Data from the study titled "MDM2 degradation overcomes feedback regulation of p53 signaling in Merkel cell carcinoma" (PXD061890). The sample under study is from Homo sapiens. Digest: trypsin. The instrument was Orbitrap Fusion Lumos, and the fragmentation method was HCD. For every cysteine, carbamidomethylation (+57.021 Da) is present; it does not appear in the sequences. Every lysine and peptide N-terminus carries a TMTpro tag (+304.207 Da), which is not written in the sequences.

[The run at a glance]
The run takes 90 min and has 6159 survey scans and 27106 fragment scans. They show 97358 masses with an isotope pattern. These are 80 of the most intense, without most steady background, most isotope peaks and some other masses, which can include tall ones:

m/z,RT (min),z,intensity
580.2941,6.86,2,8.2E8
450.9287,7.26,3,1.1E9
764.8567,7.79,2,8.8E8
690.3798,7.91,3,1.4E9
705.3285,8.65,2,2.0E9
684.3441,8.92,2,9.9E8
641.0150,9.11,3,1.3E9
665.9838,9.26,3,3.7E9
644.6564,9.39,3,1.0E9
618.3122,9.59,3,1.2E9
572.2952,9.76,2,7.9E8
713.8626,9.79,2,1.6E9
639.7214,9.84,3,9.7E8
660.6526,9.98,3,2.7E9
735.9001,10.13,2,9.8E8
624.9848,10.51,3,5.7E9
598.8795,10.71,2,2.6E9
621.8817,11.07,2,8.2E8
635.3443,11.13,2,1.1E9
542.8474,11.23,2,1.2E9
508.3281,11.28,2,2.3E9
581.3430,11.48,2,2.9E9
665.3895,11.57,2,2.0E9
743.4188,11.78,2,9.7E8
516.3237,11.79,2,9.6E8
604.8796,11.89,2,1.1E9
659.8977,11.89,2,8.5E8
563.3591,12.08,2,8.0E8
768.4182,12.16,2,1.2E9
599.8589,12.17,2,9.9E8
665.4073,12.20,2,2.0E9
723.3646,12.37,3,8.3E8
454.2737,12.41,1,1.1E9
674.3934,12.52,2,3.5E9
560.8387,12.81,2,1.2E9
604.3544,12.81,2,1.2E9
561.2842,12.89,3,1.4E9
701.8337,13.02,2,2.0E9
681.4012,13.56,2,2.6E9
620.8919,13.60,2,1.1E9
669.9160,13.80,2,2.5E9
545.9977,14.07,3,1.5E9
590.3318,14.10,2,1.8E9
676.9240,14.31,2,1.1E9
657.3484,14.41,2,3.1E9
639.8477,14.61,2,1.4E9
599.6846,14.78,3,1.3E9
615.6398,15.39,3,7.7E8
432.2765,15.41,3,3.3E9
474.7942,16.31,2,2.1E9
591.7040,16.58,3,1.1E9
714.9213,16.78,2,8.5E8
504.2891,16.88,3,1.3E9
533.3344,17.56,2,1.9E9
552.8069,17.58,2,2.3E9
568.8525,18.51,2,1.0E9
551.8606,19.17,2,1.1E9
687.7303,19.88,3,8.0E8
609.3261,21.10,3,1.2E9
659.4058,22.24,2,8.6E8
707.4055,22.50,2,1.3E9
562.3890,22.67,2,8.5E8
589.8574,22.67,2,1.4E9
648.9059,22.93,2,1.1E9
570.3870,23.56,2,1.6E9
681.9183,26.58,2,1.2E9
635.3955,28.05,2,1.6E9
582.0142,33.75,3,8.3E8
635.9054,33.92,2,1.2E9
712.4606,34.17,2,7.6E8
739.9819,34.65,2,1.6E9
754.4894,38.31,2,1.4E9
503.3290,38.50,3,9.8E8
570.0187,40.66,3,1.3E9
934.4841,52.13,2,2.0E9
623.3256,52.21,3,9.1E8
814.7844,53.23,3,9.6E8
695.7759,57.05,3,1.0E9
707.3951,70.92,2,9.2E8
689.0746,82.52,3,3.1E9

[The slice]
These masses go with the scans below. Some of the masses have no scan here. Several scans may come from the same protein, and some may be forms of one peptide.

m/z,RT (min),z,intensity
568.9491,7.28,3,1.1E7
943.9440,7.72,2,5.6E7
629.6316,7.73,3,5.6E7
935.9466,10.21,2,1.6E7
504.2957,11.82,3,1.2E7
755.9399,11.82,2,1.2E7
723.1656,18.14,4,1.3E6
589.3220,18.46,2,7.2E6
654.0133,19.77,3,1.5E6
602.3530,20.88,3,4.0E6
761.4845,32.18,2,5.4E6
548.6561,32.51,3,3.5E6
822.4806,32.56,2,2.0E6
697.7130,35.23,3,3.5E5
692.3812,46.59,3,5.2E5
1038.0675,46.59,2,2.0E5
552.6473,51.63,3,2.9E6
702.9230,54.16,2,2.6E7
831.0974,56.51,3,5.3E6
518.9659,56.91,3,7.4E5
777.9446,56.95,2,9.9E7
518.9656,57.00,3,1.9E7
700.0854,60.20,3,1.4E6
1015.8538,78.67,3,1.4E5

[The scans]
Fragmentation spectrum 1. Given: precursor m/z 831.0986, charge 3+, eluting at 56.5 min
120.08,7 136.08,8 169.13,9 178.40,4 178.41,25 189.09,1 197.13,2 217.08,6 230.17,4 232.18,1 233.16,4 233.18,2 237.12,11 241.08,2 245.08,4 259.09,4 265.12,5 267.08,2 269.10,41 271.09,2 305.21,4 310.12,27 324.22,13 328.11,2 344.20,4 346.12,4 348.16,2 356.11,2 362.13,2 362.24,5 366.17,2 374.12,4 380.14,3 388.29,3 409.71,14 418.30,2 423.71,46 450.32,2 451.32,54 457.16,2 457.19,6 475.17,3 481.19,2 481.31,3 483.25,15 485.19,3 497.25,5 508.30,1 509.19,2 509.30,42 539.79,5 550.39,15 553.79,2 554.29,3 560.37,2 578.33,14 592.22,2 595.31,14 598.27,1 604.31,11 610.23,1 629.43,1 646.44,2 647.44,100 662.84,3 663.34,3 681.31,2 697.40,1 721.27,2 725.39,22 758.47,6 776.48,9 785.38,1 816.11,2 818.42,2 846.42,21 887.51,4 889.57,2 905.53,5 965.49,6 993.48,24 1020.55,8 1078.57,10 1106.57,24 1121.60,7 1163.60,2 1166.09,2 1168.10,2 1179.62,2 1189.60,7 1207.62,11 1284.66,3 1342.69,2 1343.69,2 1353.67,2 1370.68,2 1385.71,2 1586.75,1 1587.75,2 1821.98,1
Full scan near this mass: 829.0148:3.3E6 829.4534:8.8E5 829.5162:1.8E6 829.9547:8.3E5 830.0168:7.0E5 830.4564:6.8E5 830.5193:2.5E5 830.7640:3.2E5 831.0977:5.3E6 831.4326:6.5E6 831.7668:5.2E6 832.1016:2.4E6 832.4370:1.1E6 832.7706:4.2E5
Annotation: no ion series assigned
Candidate: not identified

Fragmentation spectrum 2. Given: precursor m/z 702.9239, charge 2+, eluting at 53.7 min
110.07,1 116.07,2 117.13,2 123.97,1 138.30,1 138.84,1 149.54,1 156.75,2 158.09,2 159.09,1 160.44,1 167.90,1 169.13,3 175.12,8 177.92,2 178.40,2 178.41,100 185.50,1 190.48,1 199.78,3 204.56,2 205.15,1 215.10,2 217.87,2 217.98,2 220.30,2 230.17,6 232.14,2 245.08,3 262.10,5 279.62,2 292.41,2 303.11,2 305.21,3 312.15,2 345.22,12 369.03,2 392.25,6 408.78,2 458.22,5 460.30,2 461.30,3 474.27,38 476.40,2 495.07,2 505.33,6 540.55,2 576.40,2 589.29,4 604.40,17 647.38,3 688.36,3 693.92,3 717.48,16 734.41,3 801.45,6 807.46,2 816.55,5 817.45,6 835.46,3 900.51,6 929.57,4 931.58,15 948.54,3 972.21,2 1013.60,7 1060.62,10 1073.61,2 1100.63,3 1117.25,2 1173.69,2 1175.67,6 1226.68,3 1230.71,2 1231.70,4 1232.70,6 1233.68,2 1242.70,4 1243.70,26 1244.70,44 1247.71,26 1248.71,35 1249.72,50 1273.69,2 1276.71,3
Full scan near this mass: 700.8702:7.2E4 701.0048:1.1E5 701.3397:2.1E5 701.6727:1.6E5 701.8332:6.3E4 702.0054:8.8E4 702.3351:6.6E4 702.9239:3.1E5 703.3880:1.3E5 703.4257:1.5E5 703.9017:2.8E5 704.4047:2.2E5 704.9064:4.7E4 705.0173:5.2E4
Annotation: y1 = 175.12 | y2 = 232.14 | y3 = 345.22 | y4 = 474.27 | y5 = 589.29 | y6 = 688.36 | y7 = 801.45 | y8 = 900.51 | y9 = 1013.60 | b1 = 392.25 | b2 = 505.33 | b3 = 604.40 | b4 = 717.48 | b5 = 816.55 | b6 = 931.58 | b7 = 1060.62 | y1-17 = 158.09 | a3 = 576.40 | prec-18(2+) = 693.92 | cleaved tag = 305.21
Candidate: SLVLVDELGR, confident
Source protein: DNA mismatch repair protein Msh6 (MSH6, P52701)

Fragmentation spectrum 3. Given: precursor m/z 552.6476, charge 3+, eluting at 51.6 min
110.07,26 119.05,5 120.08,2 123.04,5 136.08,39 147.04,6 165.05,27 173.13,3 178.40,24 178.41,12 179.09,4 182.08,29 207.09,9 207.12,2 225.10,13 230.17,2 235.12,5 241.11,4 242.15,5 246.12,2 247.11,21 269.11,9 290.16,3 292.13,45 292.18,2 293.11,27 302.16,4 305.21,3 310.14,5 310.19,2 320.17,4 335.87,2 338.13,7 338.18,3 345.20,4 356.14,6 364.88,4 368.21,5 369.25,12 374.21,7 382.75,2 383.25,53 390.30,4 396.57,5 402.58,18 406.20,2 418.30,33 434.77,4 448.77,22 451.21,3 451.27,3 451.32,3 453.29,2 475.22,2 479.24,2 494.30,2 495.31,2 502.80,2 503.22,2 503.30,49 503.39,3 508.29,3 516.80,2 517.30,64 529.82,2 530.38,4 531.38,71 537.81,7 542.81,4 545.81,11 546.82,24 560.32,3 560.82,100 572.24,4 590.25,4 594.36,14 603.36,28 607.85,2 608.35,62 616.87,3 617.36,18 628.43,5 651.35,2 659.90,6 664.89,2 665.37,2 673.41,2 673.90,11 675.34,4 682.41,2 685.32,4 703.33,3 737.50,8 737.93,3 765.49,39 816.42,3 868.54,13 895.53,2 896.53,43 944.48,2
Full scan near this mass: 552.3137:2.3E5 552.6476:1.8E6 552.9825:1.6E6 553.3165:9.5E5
Annotation: y1 = 182.08 | y2 = 310.14 | b1 = 418.30 | b2 = 531.38 | b3 = 628.43 | b4 = 765.49 | b4(2+) = 383.25 | b5 = 896.53 | b5(2+) = 448.77 | b6(2+) = 517.30 | b7(2+) = 560.82 | b8(2+) = 617.36 | b9(2+) = 673.90 | b10(2+) = 737.93 | y2-18 = 292.13 | y2-17 = 293.11 | y3-17 = 406.20 | b6-18(2+) = 508.29 | b8-18(2+) = 608.35 | b9-18(2+) = 664.89 | a1 = 390.30 | a2 = 503.39 | a4 = 737.50 | a5 = 868.54 | int(HS-18) = 207.09 | int(PH-28) = 207.12 | int(HS) = 225.10 | int(PH) = 235.12 | int(HM-28) = 241.11 | int(IQ) = 242.15 | int(HM) = 269.11 | int(HSI-18) = 320.17 | int(MHS-18) = 338.13 | int(HSI) = 338.18 | int(MHS) = 356.14 | int(HSII) = 451.27 | int(IPHM) = 479.24 | int(PHMH) = 503.22 | int(PHMHS) = 590.25 | int(PHMHSI) = 703.33 | imm H = 110.07 | imm Y = 136.08 | cleaved tag = 305.21
Candidate: LIPHMHSIIQY, confident
Source protein: Transportin-2 (TNPO2, O14787)

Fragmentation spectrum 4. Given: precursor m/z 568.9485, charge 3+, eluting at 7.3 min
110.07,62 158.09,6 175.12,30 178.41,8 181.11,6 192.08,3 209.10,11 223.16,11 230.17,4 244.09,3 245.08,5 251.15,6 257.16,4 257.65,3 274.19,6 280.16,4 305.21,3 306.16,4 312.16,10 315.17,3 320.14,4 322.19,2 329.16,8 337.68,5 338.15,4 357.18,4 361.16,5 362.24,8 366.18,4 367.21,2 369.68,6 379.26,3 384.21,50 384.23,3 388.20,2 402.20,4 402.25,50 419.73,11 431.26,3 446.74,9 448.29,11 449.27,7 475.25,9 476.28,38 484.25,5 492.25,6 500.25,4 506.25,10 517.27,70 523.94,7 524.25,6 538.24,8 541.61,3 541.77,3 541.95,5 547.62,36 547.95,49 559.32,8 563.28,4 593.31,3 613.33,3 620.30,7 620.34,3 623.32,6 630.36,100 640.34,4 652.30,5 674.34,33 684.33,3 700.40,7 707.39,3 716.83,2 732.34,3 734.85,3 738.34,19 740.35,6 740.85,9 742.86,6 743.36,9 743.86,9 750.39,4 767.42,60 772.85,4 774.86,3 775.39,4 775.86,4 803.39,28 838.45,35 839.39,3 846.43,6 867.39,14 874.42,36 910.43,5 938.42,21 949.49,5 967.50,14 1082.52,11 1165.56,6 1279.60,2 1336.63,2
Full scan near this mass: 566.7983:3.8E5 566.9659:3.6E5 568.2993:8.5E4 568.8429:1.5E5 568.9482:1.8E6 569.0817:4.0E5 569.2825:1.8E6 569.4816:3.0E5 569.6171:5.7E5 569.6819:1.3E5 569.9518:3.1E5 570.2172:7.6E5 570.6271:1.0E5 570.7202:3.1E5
Annotation: y1 = 175.12 | y2 = 274.19 | y3 = 402.25 | y4 = 517.27 | y5 = 630.36 | y6 = 767.42 | y6(2+) = 384.21 | y7 = 838.45 | y7(2+) = 419.73 | y8 = 967.50 | y8(2+) = 484.25 | y9 = 1082.52 | y9(2+) = 541.77 | b1 = 362.24 | b2 = 476.28 | b3 = 623.32 | b4 = 738.34 | b5 = 867.39 | b6 = 938.42 | b7(2+) = 538.24 | b9(2+) = 652.30 | y1-17 = 158.09 | y2-17 = 257.16 | y3-18 = 384.23 | y4-17 = 500.25 | y5-17 = 613.33 | y6-17 = 750.39 | y8-18 = 949.49 | y8-18(2+) = 475.25 | y10-64 = 1165.56 | y11-64 = 1279.60 | b3-64 = 559.32 | b4-64 = 674.34 | b5-64 = 803.39 | b6-64 = 874.42 | a2 = 448.29 | a5 = 839.39 | a6 = 910.43 | prec-64(3+) = 547.62 | int(AH-28) = 181.11 | int(AH) = 209.10 | int(HI-28) = 223.16 | int(DQ) = 244.09 | int(DE) = 245.08 | int(HI) = 251.15 | int(EAH-18) = 320.14 | int(AHI) = 322.19 | int(EAH) = 338.15 | int(IDQ) = 357.18 | int(HID) = 366.18 | imm H = 110.07 | cleaved tag = 305.21 | prec-64(3+) iso1 = 547.95
Candidate: GNM[Oxidation]DEAHIDQVR, confident
Source protein: Lysine-rich nucleolar protein 1 (KNOP1, Q1ED39)

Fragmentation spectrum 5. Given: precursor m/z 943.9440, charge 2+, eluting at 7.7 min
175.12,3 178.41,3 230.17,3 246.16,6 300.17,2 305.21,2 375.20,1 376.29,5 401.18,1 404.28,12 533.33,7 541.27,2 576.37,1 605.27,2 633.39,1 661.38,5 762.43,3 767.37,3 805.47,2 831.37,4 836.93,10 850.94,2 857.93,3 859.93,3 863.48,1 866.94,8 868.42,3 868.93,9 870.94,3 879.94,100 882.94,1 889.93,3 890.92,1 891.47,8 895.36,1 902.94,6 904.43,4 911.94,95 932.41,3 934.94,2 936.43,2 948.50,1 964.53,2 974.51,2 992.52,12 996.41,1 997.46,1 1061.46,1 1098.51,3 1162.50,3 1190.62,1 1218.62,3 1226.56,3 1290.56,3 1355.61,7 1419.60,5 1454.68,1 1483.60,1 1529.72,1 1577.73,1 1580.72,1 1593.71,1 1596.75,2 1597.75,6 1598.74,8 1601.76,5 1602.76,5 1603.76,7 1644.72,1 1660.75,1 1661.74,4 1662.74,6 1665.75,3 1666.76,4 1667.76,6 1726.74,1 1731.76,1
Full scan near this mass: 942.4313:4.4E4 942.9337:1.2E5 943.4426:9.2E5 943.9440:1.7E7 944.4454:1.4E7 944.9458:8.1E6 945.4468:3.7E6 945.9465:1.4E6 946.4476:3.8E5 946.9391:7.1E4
Annotation: y1 = 175.12 | y2 = 246.16 | y3 = 375.20 | y7 = 895.36 | y8 = 996.41 | y12 = 1483.60 | b1 = 404.28 | b2 = 533.33 | b3 = 661.38 | b4 = 762.43 | b5 = 891.47 | b6 = 992.52 | b8 = 1218.62 | y5-64 = 605.27 | y7-64 = 831.37 | y8-64 = 932.41 | y9-64 = 1061.46 | y10-64 = 1162.50 | y11-64 = 1290.56 | y12-64 = 1419.60 | b6-18 = 974.51 | b11-64 = 1577.73 | a1 = 376.29 | a3 = 633.39 | a5 = 863.48 | a6 = 964.53 | a8 = 1190.62 | prec-64(2+) = 911.94 | prec-18(2+) = 934.94 | cleaved tag = 305.21
Candidate: VEQTETPEM[Oxidation]M[Oxidation]EAR, confident
Source protein: DNA mismatch repair protein Msh6 (MSH6, P52701)

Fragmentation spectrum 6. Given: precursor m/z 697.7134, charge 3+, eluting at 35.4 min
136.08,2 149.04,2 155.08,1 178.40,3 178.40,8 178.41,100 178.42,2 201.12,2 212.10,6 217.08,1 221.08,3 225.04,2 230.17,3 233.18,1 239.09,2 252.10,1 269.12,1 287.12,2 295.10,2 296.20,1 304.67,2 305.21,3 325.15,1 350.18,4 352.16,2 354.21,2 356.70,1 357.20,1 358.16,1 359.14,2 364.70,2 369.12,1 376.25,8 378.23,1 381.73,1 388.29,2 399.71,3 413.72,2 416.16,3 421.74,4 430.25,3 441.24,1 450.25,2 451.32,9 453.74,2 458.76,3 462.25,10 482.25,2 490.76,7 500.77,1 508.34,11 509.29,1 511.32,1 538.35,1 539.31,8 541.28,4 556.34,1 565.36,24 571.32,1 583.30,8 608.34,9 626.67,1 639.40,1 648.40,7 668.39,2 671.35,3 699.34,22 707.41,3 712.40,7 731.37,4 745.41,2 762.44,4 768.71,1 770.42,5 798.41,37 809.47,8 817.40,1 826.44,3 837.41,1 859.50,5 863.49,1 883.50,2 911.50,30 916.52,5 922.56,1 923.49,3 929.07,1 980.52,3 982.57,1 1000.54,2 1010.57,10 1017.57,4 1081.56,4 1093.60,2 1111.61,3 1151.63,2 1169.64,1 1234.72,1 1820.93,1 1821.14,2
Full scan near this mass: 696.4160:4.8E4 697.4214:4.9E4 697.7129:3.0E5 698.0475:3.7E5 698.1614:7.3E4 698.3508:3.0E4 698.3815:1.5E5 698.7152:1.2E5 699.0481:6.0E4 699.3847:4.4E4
Annotation: y1 = 451.32 | y2 = 508.34 | y3 = 565.36 | y4 = 712.40 | y4(2+) = 356.70 | y5 = 826.44 | y5(2+) = 413.72 | y6 = 923.49 | y6(2+) = 462.25 | y7 = 980.52 | y7(2+) = 490.76 | y8 = 1081.56 | y8(2+) = 541.28 | b1 = 376.25 | b2 = 539.31 | b3 = 699.34 | b4 = 798.41 | b5 = 911.50 | b6 = 1010.57 | b7 = 1111.61 | y4-64 = 648.40 | y5-64 = 762.44 | y5-64(2+) = 381.73 | y6-64 = 859.50 | y6-64(2+) = 430.25 | y6-17(2+) = 453.74 | y7-64 = 916.52 | y7-64(2+) = 458.76 | y7-17(2+) = 482.25 | y8-64 = 1017.57 | y8-64(2+) = 509.29 | b7-18 = 1093.60 | a2 = 511.32 | a3 = 671.35 | a4 = 770.42 | a5 = 883.50 | a6 = 982.57 | int(GP) = 155.08 | int(VT) = 201.12 | int(PN) = 212.10 | int(GPN) = 269.12 | int(PNM[Oxidation]) = 359.14 | int(GPNM[Oxidation]) = 416.16 | imm Y = 136.08 | cleaved tag = 305.21
Candidate: AYCVLVTGPNM[Oxidation]GGK, confident
Source protein: DNA mismatch repair protein Msh6 (MSH6, P52701)

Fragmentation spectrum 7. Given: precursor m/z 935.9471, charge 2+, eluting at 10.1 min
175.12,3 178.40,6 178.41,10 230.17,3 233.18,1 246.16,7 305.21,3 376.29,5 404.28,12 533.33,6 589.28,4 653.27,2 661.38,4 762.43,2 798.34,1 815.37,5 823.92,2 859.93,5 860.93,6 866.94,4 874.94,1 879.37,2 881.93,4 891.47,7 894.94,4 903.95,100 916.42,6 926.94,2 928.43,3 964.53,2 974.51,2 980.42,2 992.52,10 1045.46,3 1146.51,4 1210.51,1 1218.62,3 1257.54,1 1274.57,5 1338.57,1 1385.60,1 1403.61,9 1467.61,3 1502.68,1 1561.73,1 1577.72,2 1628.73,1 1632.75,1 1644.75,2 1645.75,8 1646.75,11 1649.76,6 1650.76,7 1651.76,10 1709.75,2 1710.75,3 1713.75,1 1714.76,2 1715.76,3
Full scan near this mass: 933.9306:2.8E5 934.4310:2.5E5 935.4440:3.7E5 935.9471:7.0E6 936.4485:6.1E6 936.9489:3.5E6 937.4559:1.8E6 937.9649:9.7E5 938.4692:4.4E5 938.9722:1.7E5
Against scan 5, the neutral mass is about 15.99 Da lighter. Recurring here: scan 5's b2, b3, b4, b5, b6, b8, y1 and y2. Shifted by that mass: that scan's y7 to 879.37, y8 to 980.42, y12 to 1467.61.
Annotation: y1 = 175.12 | y2 = 246.16 | y5 = 653.27 | y7 = 879.37 | y8 = 980.42 | y10 = 1210.51 | y11 = 1338.57 | y12 = 1467.61 | b1 = 404.28 | b2 = 533.33 | b3 = 661.38 | b4 = 762.43 | b5 = 891.47 | b6 = 992.52 | b8 = 1218.62 | y5-64 = 589.28 | y7-64 = 815.37 | y8-64 = 916.42 | y9-64 = 1045.46 | y10-64 = 1146.51 | y11-64 = 1274.57 | y12-64 = 1403.61 | b6-18 = 974.51 | b11-64 = 1561.73 | a1 = 376.29 | a6 = 964.53 | prec-64(2+) = 903.95 | prec-18(2+) = 926.94 | cleaved tag = 305.21
Candidate: VEQTETPEM[Oxidation]MEAR, possible; VEQTETPEMM[Oxidation]EAR, possible
Localization is not certain.
Source protein: DNA mismatch repair protein Msh6 (MSH6, P52701)

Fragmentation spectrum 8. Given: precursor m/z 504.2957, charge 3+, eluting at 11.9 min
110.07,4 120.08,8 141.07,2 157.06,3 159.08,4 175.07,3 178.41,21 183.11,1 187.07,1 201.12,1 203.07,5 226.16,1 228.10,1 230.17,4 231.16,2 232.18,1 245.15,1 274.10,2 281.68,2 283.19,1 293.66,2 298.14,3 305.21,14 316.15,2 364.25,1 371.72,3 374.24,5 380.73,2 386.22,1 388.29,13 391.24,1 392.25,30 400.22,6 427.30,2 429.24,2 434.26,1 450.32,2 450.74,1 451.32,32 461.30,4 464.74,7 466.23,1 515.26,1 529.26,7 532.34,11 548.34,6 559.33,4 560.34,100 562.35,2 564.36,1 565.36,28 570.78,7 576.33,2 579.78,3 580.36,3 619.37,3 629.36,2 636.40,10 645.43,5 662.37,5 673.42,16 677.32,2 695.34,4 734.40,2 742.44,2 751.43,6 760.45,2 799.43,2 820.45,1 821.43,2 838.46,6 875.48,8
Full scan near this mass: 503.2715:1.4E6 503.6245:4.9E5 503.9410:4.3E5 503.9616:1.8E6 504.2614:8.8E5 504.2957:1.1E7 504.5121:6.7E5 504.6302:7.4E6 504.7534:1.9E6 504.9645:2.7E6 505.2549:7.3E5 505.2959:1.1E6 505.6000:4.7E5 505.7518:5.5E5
Annotation: y1 = 451.32 | y1(2+) = 226.16 | y2 = 565.36 | y2(2+) = 283.19 | y3 = 636.40 | y4 = 751.43 | y5 = 838.46 | b1 = 392.25 | b3 = 560.34 | b4 = 673.42 | b5 = 760.45 | b6 = 875.48 | y2-17 = 548.34 | y3-17 = 619.37 | y4-17 = 734.40 | y5-18 = 820.45 | y5-17 = 821.43 | b5-18 = 742.44 | a1 = 364.25 | a2 = 461.30 | a3 = 532.34 | a4 = 645.43 | int(DA-28) = 159.08 | int(SD-28) = 175.07 | int(LS-18) = 183.11 | int(DA) = 187.07 | int(LS) = 201.12 | int(SD) = 203.07 | int(SDA) = 274.10 | int(LSD-18) = 298.14 | int(LSD) = 316.15 | cleaved tag = 305.21
Candidate: SPALSDANK, confident
Source protein: DNA mismatch repair protein Msh6 (MSH6, P52701)

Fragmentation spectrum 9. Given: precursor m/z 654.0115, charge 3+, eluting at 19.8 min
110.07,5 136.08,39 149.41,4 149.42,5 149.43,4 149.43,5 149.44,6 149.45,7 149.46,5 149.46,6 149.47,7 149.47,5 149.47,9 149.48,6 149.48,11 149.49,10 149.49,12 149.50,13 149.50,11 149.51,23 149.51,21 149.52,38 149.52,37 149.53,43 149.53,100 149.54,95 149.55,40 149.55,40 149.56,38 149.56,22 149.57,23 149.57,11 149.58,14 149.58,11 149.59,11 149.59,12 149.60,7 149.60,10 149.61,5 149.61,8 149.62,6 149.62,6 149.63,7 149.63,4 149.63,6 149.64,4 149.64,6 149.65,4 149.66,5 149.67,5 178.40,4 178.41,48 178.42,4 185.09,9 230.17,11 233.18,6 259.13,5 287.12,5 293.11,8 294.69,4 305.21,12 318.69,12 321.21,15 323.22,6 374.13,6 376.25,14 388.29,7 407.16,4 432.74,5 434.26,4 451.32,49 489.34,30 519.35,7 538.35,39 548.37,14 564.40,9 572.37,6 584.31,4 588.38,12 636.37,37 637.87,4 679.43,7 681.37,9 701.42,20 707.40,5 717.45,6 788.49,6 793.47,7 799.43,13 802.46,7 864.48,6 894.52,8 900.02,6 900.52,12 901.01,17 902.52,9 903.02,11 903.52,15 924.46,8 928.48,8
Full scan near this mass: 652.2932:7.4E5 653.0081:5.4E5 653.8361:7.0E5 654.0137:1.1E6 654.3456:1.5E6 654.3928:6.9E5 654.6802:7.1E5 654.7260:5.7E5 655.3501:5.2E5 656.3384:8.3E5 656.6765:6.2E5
Annotation: y1 = 451.32 | y2 = 538.35 | y3 = 701.42 | y4 = 802.46 | b1 = 376.25 | b2 = 489.34 | b3 = 636.37 | b4 = 799.43 | b5 = 928.48 | b3-64 = 572.37 | b5-64 = 864.48 | imm Y = 136.08 | cleaved tag = 305.21
Candidate: AIM[Oxidation]YEETTYSK, confident
Source protein: DNA mismatch repair protein Msh6 (MSH6, P52701)

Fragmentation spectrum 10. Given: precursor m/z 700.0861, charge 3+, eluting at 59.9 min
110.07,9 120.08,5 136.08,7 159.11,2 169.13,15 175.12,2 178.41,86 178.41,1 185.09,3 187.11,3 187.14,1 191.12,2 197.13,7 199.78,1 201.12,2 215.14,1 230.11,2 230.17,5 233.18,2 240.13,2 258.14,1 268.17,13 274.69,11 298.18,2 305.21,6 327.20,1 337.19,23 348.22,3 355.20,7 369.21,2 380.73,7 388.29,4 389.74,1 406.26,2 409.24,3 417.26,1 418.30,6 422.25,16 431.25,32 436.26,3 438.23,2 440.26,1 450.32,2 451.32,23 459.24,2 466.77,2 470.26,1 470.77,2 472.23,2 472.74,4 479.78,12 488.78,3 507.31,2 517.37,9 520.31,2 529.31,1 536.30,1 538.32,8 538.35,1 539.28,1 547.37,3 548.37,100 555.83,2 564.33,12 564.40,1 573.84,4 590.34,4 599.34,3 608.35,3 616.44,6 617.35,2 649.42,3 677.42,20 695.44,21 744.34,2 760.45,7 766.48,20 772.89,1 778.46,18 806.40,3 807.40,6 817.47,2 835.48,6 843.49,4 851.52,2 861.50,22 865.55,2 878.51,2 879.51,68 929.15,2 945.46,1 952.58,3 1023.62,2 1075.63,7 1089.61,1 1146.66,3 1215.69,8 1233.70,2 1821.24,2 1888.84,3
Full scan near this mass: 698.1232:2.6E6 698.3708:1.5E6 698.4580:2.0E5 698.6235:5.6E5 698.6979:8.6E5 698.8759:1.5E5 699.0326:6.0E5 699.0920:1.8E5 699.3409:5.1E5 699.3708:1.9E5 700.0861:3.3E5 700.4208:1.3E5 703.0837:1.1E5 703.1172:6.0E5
Annotation: y1 = 451.32 | y2 = 548.37 | y2(2+) = 274.69 | y3 = 695.44 | y3(2+) = 348.22 | y4 = 766.48 | y5 = 865.55 | y6 = 952.58 | y7 = 1023.62 | b1 = 406.26 | b2 = 507.31 | b3 = 564.33 | b4 = 677.42 | b5 = 778.46 | b6 = 879.51 | b8 = 1075.63 | b9 = 1146.66 | b10 = 1233.70 | b5-18 = 760.45 | b6-18 = 861.50 | b10-18 = 1215.69 | a4 = 649.42 | a6 = 851.52 | int(SV-28) = 159.11 | int(PV-28) = 169.13 | int(SV) = 187.11 | int(IT-28) = 187.14 | int(PV) = 197.13 | int(IT) = 215.14 | int(VAS-18) = 240.13 | int(VAS) = 258.14 | int(PVA) = 268.17 | int(TPV) = 298.18 | int(PVAS) = 355.20 | int(TPVA) = 369.21 | imm F = 120.08 | cleaved tag = 305.21
Candidate: TTGITTPVASVAFPK, confident
Source protein: MAX gene-associated protein (MGA, Q8IWI9)

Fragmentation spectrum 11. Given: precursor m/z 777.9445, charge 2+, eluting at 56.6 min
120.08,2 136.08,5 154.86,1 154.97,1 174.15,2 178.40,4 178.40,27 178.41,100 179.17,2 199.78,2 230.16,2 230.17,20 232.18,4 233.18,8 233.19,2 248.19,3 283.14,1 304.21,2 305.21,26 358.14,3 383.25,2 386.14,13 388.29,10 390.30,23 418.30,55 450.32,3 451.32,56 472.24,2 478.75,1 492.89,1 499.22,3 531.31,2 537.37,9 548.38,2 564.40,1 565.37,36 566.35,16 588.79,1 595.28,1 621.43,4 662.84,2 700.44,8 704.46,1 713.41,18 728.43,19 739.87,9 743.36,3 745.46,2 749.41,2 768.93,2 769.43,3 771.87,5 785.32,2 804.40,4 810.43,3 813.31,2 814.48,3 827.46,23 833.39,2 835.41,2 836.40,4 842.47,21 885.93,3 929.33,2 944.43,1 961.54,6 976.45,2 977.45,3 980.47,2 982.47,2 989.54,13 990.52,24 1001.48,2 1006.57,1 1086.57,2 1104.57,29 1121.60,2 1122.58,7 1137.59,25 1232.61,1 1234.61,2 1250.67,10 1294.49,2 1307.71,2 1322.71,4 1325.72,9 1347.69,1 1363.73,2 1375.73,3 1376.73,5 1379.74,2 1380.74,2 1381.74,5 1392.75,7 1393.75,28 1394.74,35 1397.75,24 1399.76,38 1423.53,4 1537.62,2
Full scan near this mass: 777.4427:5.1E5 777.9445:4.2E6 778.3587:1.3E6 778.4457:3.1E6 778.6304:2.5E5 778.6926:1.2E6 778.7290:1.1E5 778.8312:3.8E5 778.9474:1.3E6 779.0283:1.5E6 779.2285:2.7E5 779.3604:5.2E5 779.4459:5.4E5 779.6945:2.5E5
Annotation: y1 = 451.32 | y2 = 566.35 | y3 = 713.41 | y4 = 827.46 | y5 = 990.52 | y6 = 1137.59 | b1 = 418.30 | b2 = 565.37 | b3 = 728.43 | b4 = 842.47 | b5 = 989.54 | b6 = 1104.57 | y4-17 = 810.43 | a1 = 390.30 | a2 = 537.37 | a3 = 700.44 | a4 = 814.48 | a5 = 961.54 | prec-18(2+) = 768.93 | prec-17(2+) = 769.43 | imm F = 120.08 | imm Y = 136.08 | cleaved tag = 305.21
Candidate: LFYNFDK, confident
Source protein: DNA mismatch repair protein Msh6 (MSH6, P52701)

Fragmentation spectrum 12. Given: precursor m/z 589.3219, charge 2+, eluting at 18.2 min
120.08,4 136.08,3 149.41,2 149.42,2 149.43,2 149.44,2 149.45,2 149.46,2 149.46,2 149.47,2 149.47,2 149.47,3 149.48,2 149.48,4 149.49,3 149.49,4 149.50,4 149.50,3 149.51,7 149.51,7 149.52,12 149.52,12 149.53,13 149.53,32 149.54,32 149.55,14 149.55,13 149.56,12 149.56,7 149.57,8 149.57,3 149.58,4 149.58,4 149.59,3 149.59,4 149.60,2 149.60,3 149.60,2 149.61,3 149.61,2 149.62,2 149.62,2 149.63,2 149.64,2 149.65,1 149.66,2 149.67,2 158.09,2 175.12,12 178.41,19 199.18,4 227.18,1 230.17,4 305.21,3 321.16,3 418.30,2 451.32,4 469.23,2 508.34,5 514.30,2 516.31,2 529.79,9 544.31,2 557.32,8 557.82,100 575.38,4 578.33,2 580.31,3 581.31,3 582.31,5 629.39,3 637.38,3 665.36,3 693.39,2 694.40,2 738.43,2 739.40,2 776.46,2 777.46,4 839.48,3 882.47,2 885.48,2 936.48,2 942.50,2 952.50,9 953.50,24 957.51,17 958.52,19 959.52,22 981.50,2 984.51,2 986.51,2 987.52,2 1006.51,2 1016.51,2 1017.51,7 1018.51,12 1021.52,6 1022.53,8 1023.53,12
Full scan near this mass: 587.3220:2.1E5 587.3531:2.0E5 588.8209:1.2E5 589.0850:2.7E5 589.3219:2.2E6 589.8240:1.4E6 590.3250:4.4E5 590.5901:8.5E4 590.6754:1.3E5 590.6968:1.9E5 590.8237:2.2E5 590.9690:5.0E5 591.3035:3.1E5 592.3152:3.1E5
Annotation: y1 = 175.12 | b3 = 580.31 | b4 = 693.39 | y1-17 = 158.09 | y2-17 = 321.16 | y4-17 = 581.31 | b3-64 = 516.31 | b4-64 = 629.39 | b5-64 = 776.46 | prec-64(2+) = 557.32 | imm F = 120.08 | imm Y = 136.08 | cleaved tag = 305.21
Candidate: AGM[Oxidation]IFYR, unlikely
Source protein: Serine hydroxymethyltransferase, cytosolic (SHMT1, P34896), if the peptide is right

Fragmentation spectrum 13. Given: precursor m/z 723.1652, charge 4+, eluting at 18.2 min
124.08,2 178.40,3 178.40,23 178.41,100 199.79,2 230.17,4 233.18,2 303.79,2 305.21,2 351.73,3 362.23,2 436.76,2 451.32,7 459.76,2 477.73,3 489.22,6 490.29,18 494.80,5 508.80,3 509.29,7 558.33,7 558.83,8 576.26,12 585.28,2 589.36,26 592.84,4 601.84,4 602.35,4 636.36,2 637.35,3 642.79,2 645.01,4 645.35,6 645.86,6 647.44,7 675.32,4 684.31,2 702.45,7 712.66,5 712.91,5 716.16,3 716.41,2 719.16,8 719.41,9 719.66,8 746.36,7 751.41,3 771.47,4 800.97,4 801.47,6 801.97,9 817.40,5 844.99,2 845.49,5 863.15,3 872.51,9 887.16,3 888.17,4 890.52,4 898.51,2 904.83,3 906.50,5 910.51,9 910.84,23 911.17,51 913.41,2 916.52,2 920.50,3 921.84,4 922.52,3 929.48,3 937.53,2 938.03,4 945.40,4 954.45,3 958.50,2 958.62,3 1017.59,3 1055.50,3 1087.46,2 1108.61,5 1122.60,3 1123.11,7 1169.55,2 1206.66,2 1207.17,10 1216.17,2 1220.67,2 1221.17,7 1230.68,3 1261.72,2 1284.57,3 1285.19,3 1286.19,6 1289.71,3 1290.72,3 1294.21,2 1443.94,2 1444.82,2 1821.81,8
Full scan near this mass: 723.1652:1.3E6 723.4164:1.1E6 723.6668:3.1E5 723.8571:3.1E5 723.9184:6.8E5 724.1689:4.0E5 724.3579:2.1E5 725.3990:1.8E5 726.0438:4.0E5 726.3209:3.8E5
Annotation: y1 = 451.32 | y3 = 647.44 | y6 = 958.62 | y12(2+) = 800.97 | y15(2+) = 937.53 | b7(2+) = 508.80 | b8(2+) = 558.33 | b9(2+) = 601.84 | b10 = 1289.71 | b10(2+) = 645.35 | y21-17(2+) = 1206.66 | b9-18(2+) = 592.84 | b10-18(2+) = 636.36 | a10 = 1261.72 | cleaved tag = 305.21 | b8(2+) iso1 = 558.83 | b9(2+) iso1 = 602.35 | y12(2+) iso1 = 801.47 | y12(2+) iso2 = 801.97 | y15(2+) iso1 = 938.03 | b10 iso1 = 1290.72
Candidate: RPTSNGVVSSPNSTSRPTLPVK, probable
Source protein: SUZ RNA-binding domain-containing (SZRD1, Q7Z422)

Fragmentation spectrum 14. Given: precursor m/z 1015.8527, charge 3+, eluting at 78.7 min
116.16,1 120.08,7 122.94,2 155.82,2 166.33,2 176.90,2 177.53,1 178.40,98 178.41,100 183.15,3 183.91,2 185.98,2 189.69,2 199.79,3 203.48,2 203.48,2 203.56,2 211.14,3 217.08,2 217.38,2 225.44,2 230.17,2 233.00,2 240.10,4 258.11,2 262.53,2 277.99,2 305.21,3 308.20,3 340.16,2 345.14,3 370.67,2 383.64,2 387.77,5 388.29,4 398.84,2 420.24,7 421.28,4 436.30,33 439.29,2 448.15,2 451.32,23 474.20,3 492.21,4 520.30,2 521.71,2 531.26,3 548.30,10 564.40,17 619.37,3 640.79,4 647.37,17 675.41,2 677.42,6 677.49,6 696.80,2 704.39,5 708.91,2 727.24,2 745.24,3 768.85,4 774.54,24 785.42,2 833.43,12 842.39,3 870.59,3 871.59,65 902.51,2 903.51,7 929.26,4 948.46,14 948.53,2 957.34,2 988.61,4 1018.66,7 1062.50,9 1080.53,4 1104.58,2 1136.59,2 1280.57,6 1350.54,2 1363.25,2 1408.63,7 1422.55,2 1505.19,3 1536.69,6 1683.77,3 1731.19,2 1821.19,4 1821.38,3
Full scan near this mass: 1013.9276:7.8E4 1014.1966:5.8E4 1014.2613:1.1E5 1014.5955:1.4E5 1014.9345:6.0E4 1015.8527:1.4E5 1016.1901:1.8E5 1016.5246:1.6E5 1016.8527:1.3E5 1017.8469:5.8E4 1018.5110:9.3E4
Annotation: y1 = 451.32 | y2 = 564.40 | y3 = 677.49 | y4 = 774.54 | y4(2+) = 387.77 | y5 = 871.59 | y5(2+) = 436.30 | y6 = 1018.66 | b1 = 420.24 | b2 = 548.30 | b3 = 647.37 | b4 = 704.39 | b5 = 833.43 | b6 = 948.46 | b7 = 1062.50 | b8 = 1280.57 | b9 = 1408.63 | b10 = 1536.69 | b11 = 1683.77 | a2 = 520.30 | a3 = 619.37 | int(PL-28) = 183.15 | int(PL) = 211.14 | int(SE) = 217.08 | int(EQ-18) = 240.10 | int(EQ) = 258.11 | int(PPL) = 308.20 | int(SEQ) = 345.14 | int(PPLL) = 421.28 | int(DNW[Dioxidation]) = 448.15 | int(QFSE) = 492.21 | imm F = 120.08 | cleaved tag = 305.21
Candidate: DQVGEDNW[Dioxidation]QQFSEQFPPLLK, probable
Source protein: Transportin-2 (TNPO2, O14787)

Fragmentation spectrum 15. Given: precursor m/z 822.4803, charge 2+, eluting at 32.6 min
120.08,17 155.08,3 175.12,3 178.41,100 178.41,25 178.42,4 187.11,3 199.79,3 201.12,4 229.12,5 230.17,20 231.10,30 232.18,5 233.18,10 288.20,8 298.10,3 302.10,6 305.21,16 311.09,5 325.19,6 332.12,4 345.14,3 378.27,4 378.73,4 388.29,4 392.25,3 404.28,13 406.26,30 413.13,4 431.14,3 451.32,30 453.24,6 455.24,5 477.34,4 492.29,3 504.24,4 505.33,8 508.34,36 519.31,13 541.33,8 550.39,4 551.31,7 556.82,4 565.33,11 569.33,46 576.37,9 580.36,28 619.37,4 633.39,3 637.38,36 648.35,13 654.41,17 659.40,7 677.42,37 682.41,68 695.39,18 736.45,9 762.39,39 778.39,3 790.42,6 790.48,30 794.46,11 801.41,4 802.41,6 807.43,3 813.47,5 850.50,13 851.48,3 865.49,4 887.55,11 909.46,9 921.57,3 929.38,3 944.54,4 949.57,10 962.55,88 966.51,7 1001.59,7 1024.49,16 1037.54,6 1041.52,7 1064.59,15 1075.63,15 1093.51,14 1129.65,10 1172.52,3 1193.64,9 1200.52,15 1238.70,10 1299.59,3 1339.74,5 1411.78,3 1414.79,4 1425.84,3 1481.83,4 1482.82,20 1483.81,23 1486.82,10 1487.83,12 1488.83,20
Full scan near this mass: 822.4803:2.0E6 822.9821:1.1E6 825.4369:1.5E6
Annotation: y1 = 451.32 | y2 = 580.36 | y3 = 695.39 | y4 = 794.46 | y5 = 865.49 | y6 = 962.55 | y7 = 1075.63 | y8 = 1238.70 | b1 = 406.26 | b2 = 569.33 | b3 = 682.41 | b5 = 850.50 | b6 = 949.57 | b7 = 1064.59 | b8 = 1193.64 | y6-18 = 944.54 | b2-18 = 551.31 | a1 = 378.27 | a2 = 541.33 | a3 = 654.41 | a6 = 921.57 | prec-18(2+) = 813.47 | cleaved tag = 305.21
Candidate: TYLPAVDEK, confident
Source protein: Apolipoprotein C-II (APOC2, P02655)

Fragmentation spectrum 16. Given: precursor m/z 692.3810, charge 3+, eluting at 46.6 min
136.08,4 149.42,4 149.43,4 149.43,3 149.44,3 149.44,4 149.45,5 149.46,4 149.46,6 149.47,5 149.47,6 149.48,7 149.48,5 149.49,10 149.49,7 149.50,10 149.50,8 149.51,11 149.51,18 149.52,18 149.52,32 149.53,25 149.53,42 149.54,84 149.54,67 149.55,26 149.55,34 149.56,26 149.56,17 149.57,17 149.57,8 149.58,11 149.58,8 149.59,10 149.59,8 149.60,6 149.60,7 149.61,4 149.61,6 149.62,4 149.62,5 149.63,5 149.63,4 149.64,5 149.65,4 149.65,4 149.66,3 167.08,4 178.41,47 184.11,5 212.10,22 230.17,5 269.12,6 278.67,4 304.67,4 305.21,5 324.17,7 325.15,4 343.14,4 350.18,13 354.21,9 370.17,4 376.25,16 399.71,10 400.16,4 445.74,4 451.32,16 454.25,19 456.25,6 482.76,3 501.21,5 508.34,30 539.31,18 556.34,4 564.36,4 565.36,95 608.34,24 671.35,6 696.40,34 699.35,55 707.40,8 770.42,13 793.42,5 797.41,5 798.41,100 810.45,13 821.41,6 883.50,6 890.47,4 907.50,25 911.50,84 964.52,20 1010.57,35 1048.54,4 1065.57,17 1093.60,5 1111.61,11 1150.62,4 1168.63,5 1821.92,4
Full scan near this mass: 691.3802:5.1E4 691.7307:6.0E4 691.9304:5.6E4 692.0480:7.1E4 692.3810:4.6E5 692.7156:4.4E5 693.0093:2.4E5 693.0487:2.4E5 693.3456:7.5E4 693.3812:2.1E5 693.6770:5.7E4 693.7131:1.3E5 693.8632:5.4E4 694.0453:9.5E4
Against scan 6, this peptide measures about 16.00 Da lighter. Recurring here: that scan's b3, b4, b5, b6, b7, y1, y2 and y3. Moved by the same mass, divided by the ion's charge: that scan's y4 to 696.40, y5 to 810.45, y6 to 907.50, y6(2+) to 454.25, y7 to 964.52.
Annotation: y1 = 451.32 | y2 = 508.34 | y3 = 565.36 | y4 = 696.40 | y5 = 810.45 | y6 = 907.50 | y6(2+) = 454.25 | y7 = 964.52 | y7(2+) = 482.76 | y8 = 1065.57 | b1 = 376.25 | b2 = 539.31 | b3 = 699.35 | b4 = 798.41 | b5 = 911.50 | b6 = 1010.57 | b7 = 1111.61 | b8 = 1168.63 | y5-17 = 793.42 | y6-17 = 890.47 | y6-17(2+) = 445.74 | y8-17 = 1048.54 | b7-18 = 1093.60 | b8-18 = 1150.62 | a3 = 671.35 | a4 = 770.42 | a5 = 883.50 | int(PN-28) = 184.11 | int(PN) = 212.10 | int(GPN) = 269.12 | int(PNM) = 343.14 | int(TGPN) = 370.17 | int(GPNM) = 400.16 | imm Y = 136.08 | cleaved tag = 305.21
Candidate: AYCVLVTGPNMGGK, confident
Source protein: DNA mismatch repair protein Msh6 (MSH6, P52701)

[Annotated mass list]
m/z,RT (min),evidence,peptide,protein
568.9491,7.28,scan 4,GNM[Oxidation]DEAHIDQVR,KNOP1
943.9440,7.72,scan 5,VEQTETPEM[Oxidation]M[Oxidation]EAR,MSH6
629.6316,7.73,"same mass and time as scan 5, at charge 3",VEQTETPEM[Oxidation]M[Oxidation]EAR,MSH6
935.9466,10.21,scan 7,VEQTETPEM[Oxidation]MEAR (site uncertain),MSH6
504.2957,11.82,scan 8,SPALSDANK,MSH6
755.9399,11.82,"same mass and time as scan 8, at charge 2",SPALSDANK,MSH6
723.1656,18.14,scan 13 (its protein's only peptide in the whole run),RPTSNGVVSSPNSTSRPTLPVK,SZRD1 (rests on one peptide)
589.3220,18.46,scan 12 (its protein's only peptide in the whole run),AGM[Oxidation]IFYR (only a guess),"SHMT1, if the peptide is right (rests on one peptide)"
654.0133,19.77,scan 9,AIM[Oxidation]YEETTYSK,MSH6
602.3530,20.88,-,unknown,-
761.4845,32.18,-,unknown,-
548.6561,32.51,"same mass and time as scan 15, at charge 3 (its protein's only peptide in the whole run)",TYLPAVDEK,APOC2 (rests on one peptide)
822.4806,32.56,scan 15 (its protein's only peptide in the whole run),TYLPAVDEK,APOC2 (rests on one peptide)
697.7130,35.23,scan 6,AYCVLVTGPNM[Oxidation]GGK,MSH6
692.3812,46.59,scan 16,AYCVLVTGPNMGGK,MSH6
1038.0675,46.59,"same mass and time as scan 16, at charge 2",AYCVLVTGPNMGGK,MSH6
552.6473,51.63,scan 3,LIPHMHSIIQY,TNPO2
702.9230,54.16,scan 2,SLVLVDELGR,MSH6
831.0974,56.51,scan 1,unknown,-
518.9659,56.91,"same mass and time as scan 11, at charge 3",LFYNFDK,MSH6
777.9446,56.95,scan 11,LFYNFDK,MSH6
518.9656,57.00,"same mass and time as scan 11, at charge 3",LFYNFDK,MSH6
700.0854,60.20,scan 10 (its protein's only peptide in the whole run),TTGITTPVASVAFPK,MGA (rests on one peptide)
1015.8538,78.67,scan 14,DQVGEDNW[Dioxidation]QQFSEQFPPLLK,TNPO2

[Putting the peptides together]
- Scans 2, 5, 6, 7, 8, 9, 11 and 16: 6 peptides of DNA mismatch repair protein Msh6 (MSH6, P52701). These scans cover residues 14-22, 483-495, 842-852, 1036-1042, 1127-1140 and 1208-1217 of its 1360 residues.
- Scans 3 and 14: 2 peptides of Transportin-2 (TNPO2, O14787). These scans cover residues 248-258 and 869-888 of its 897 residues.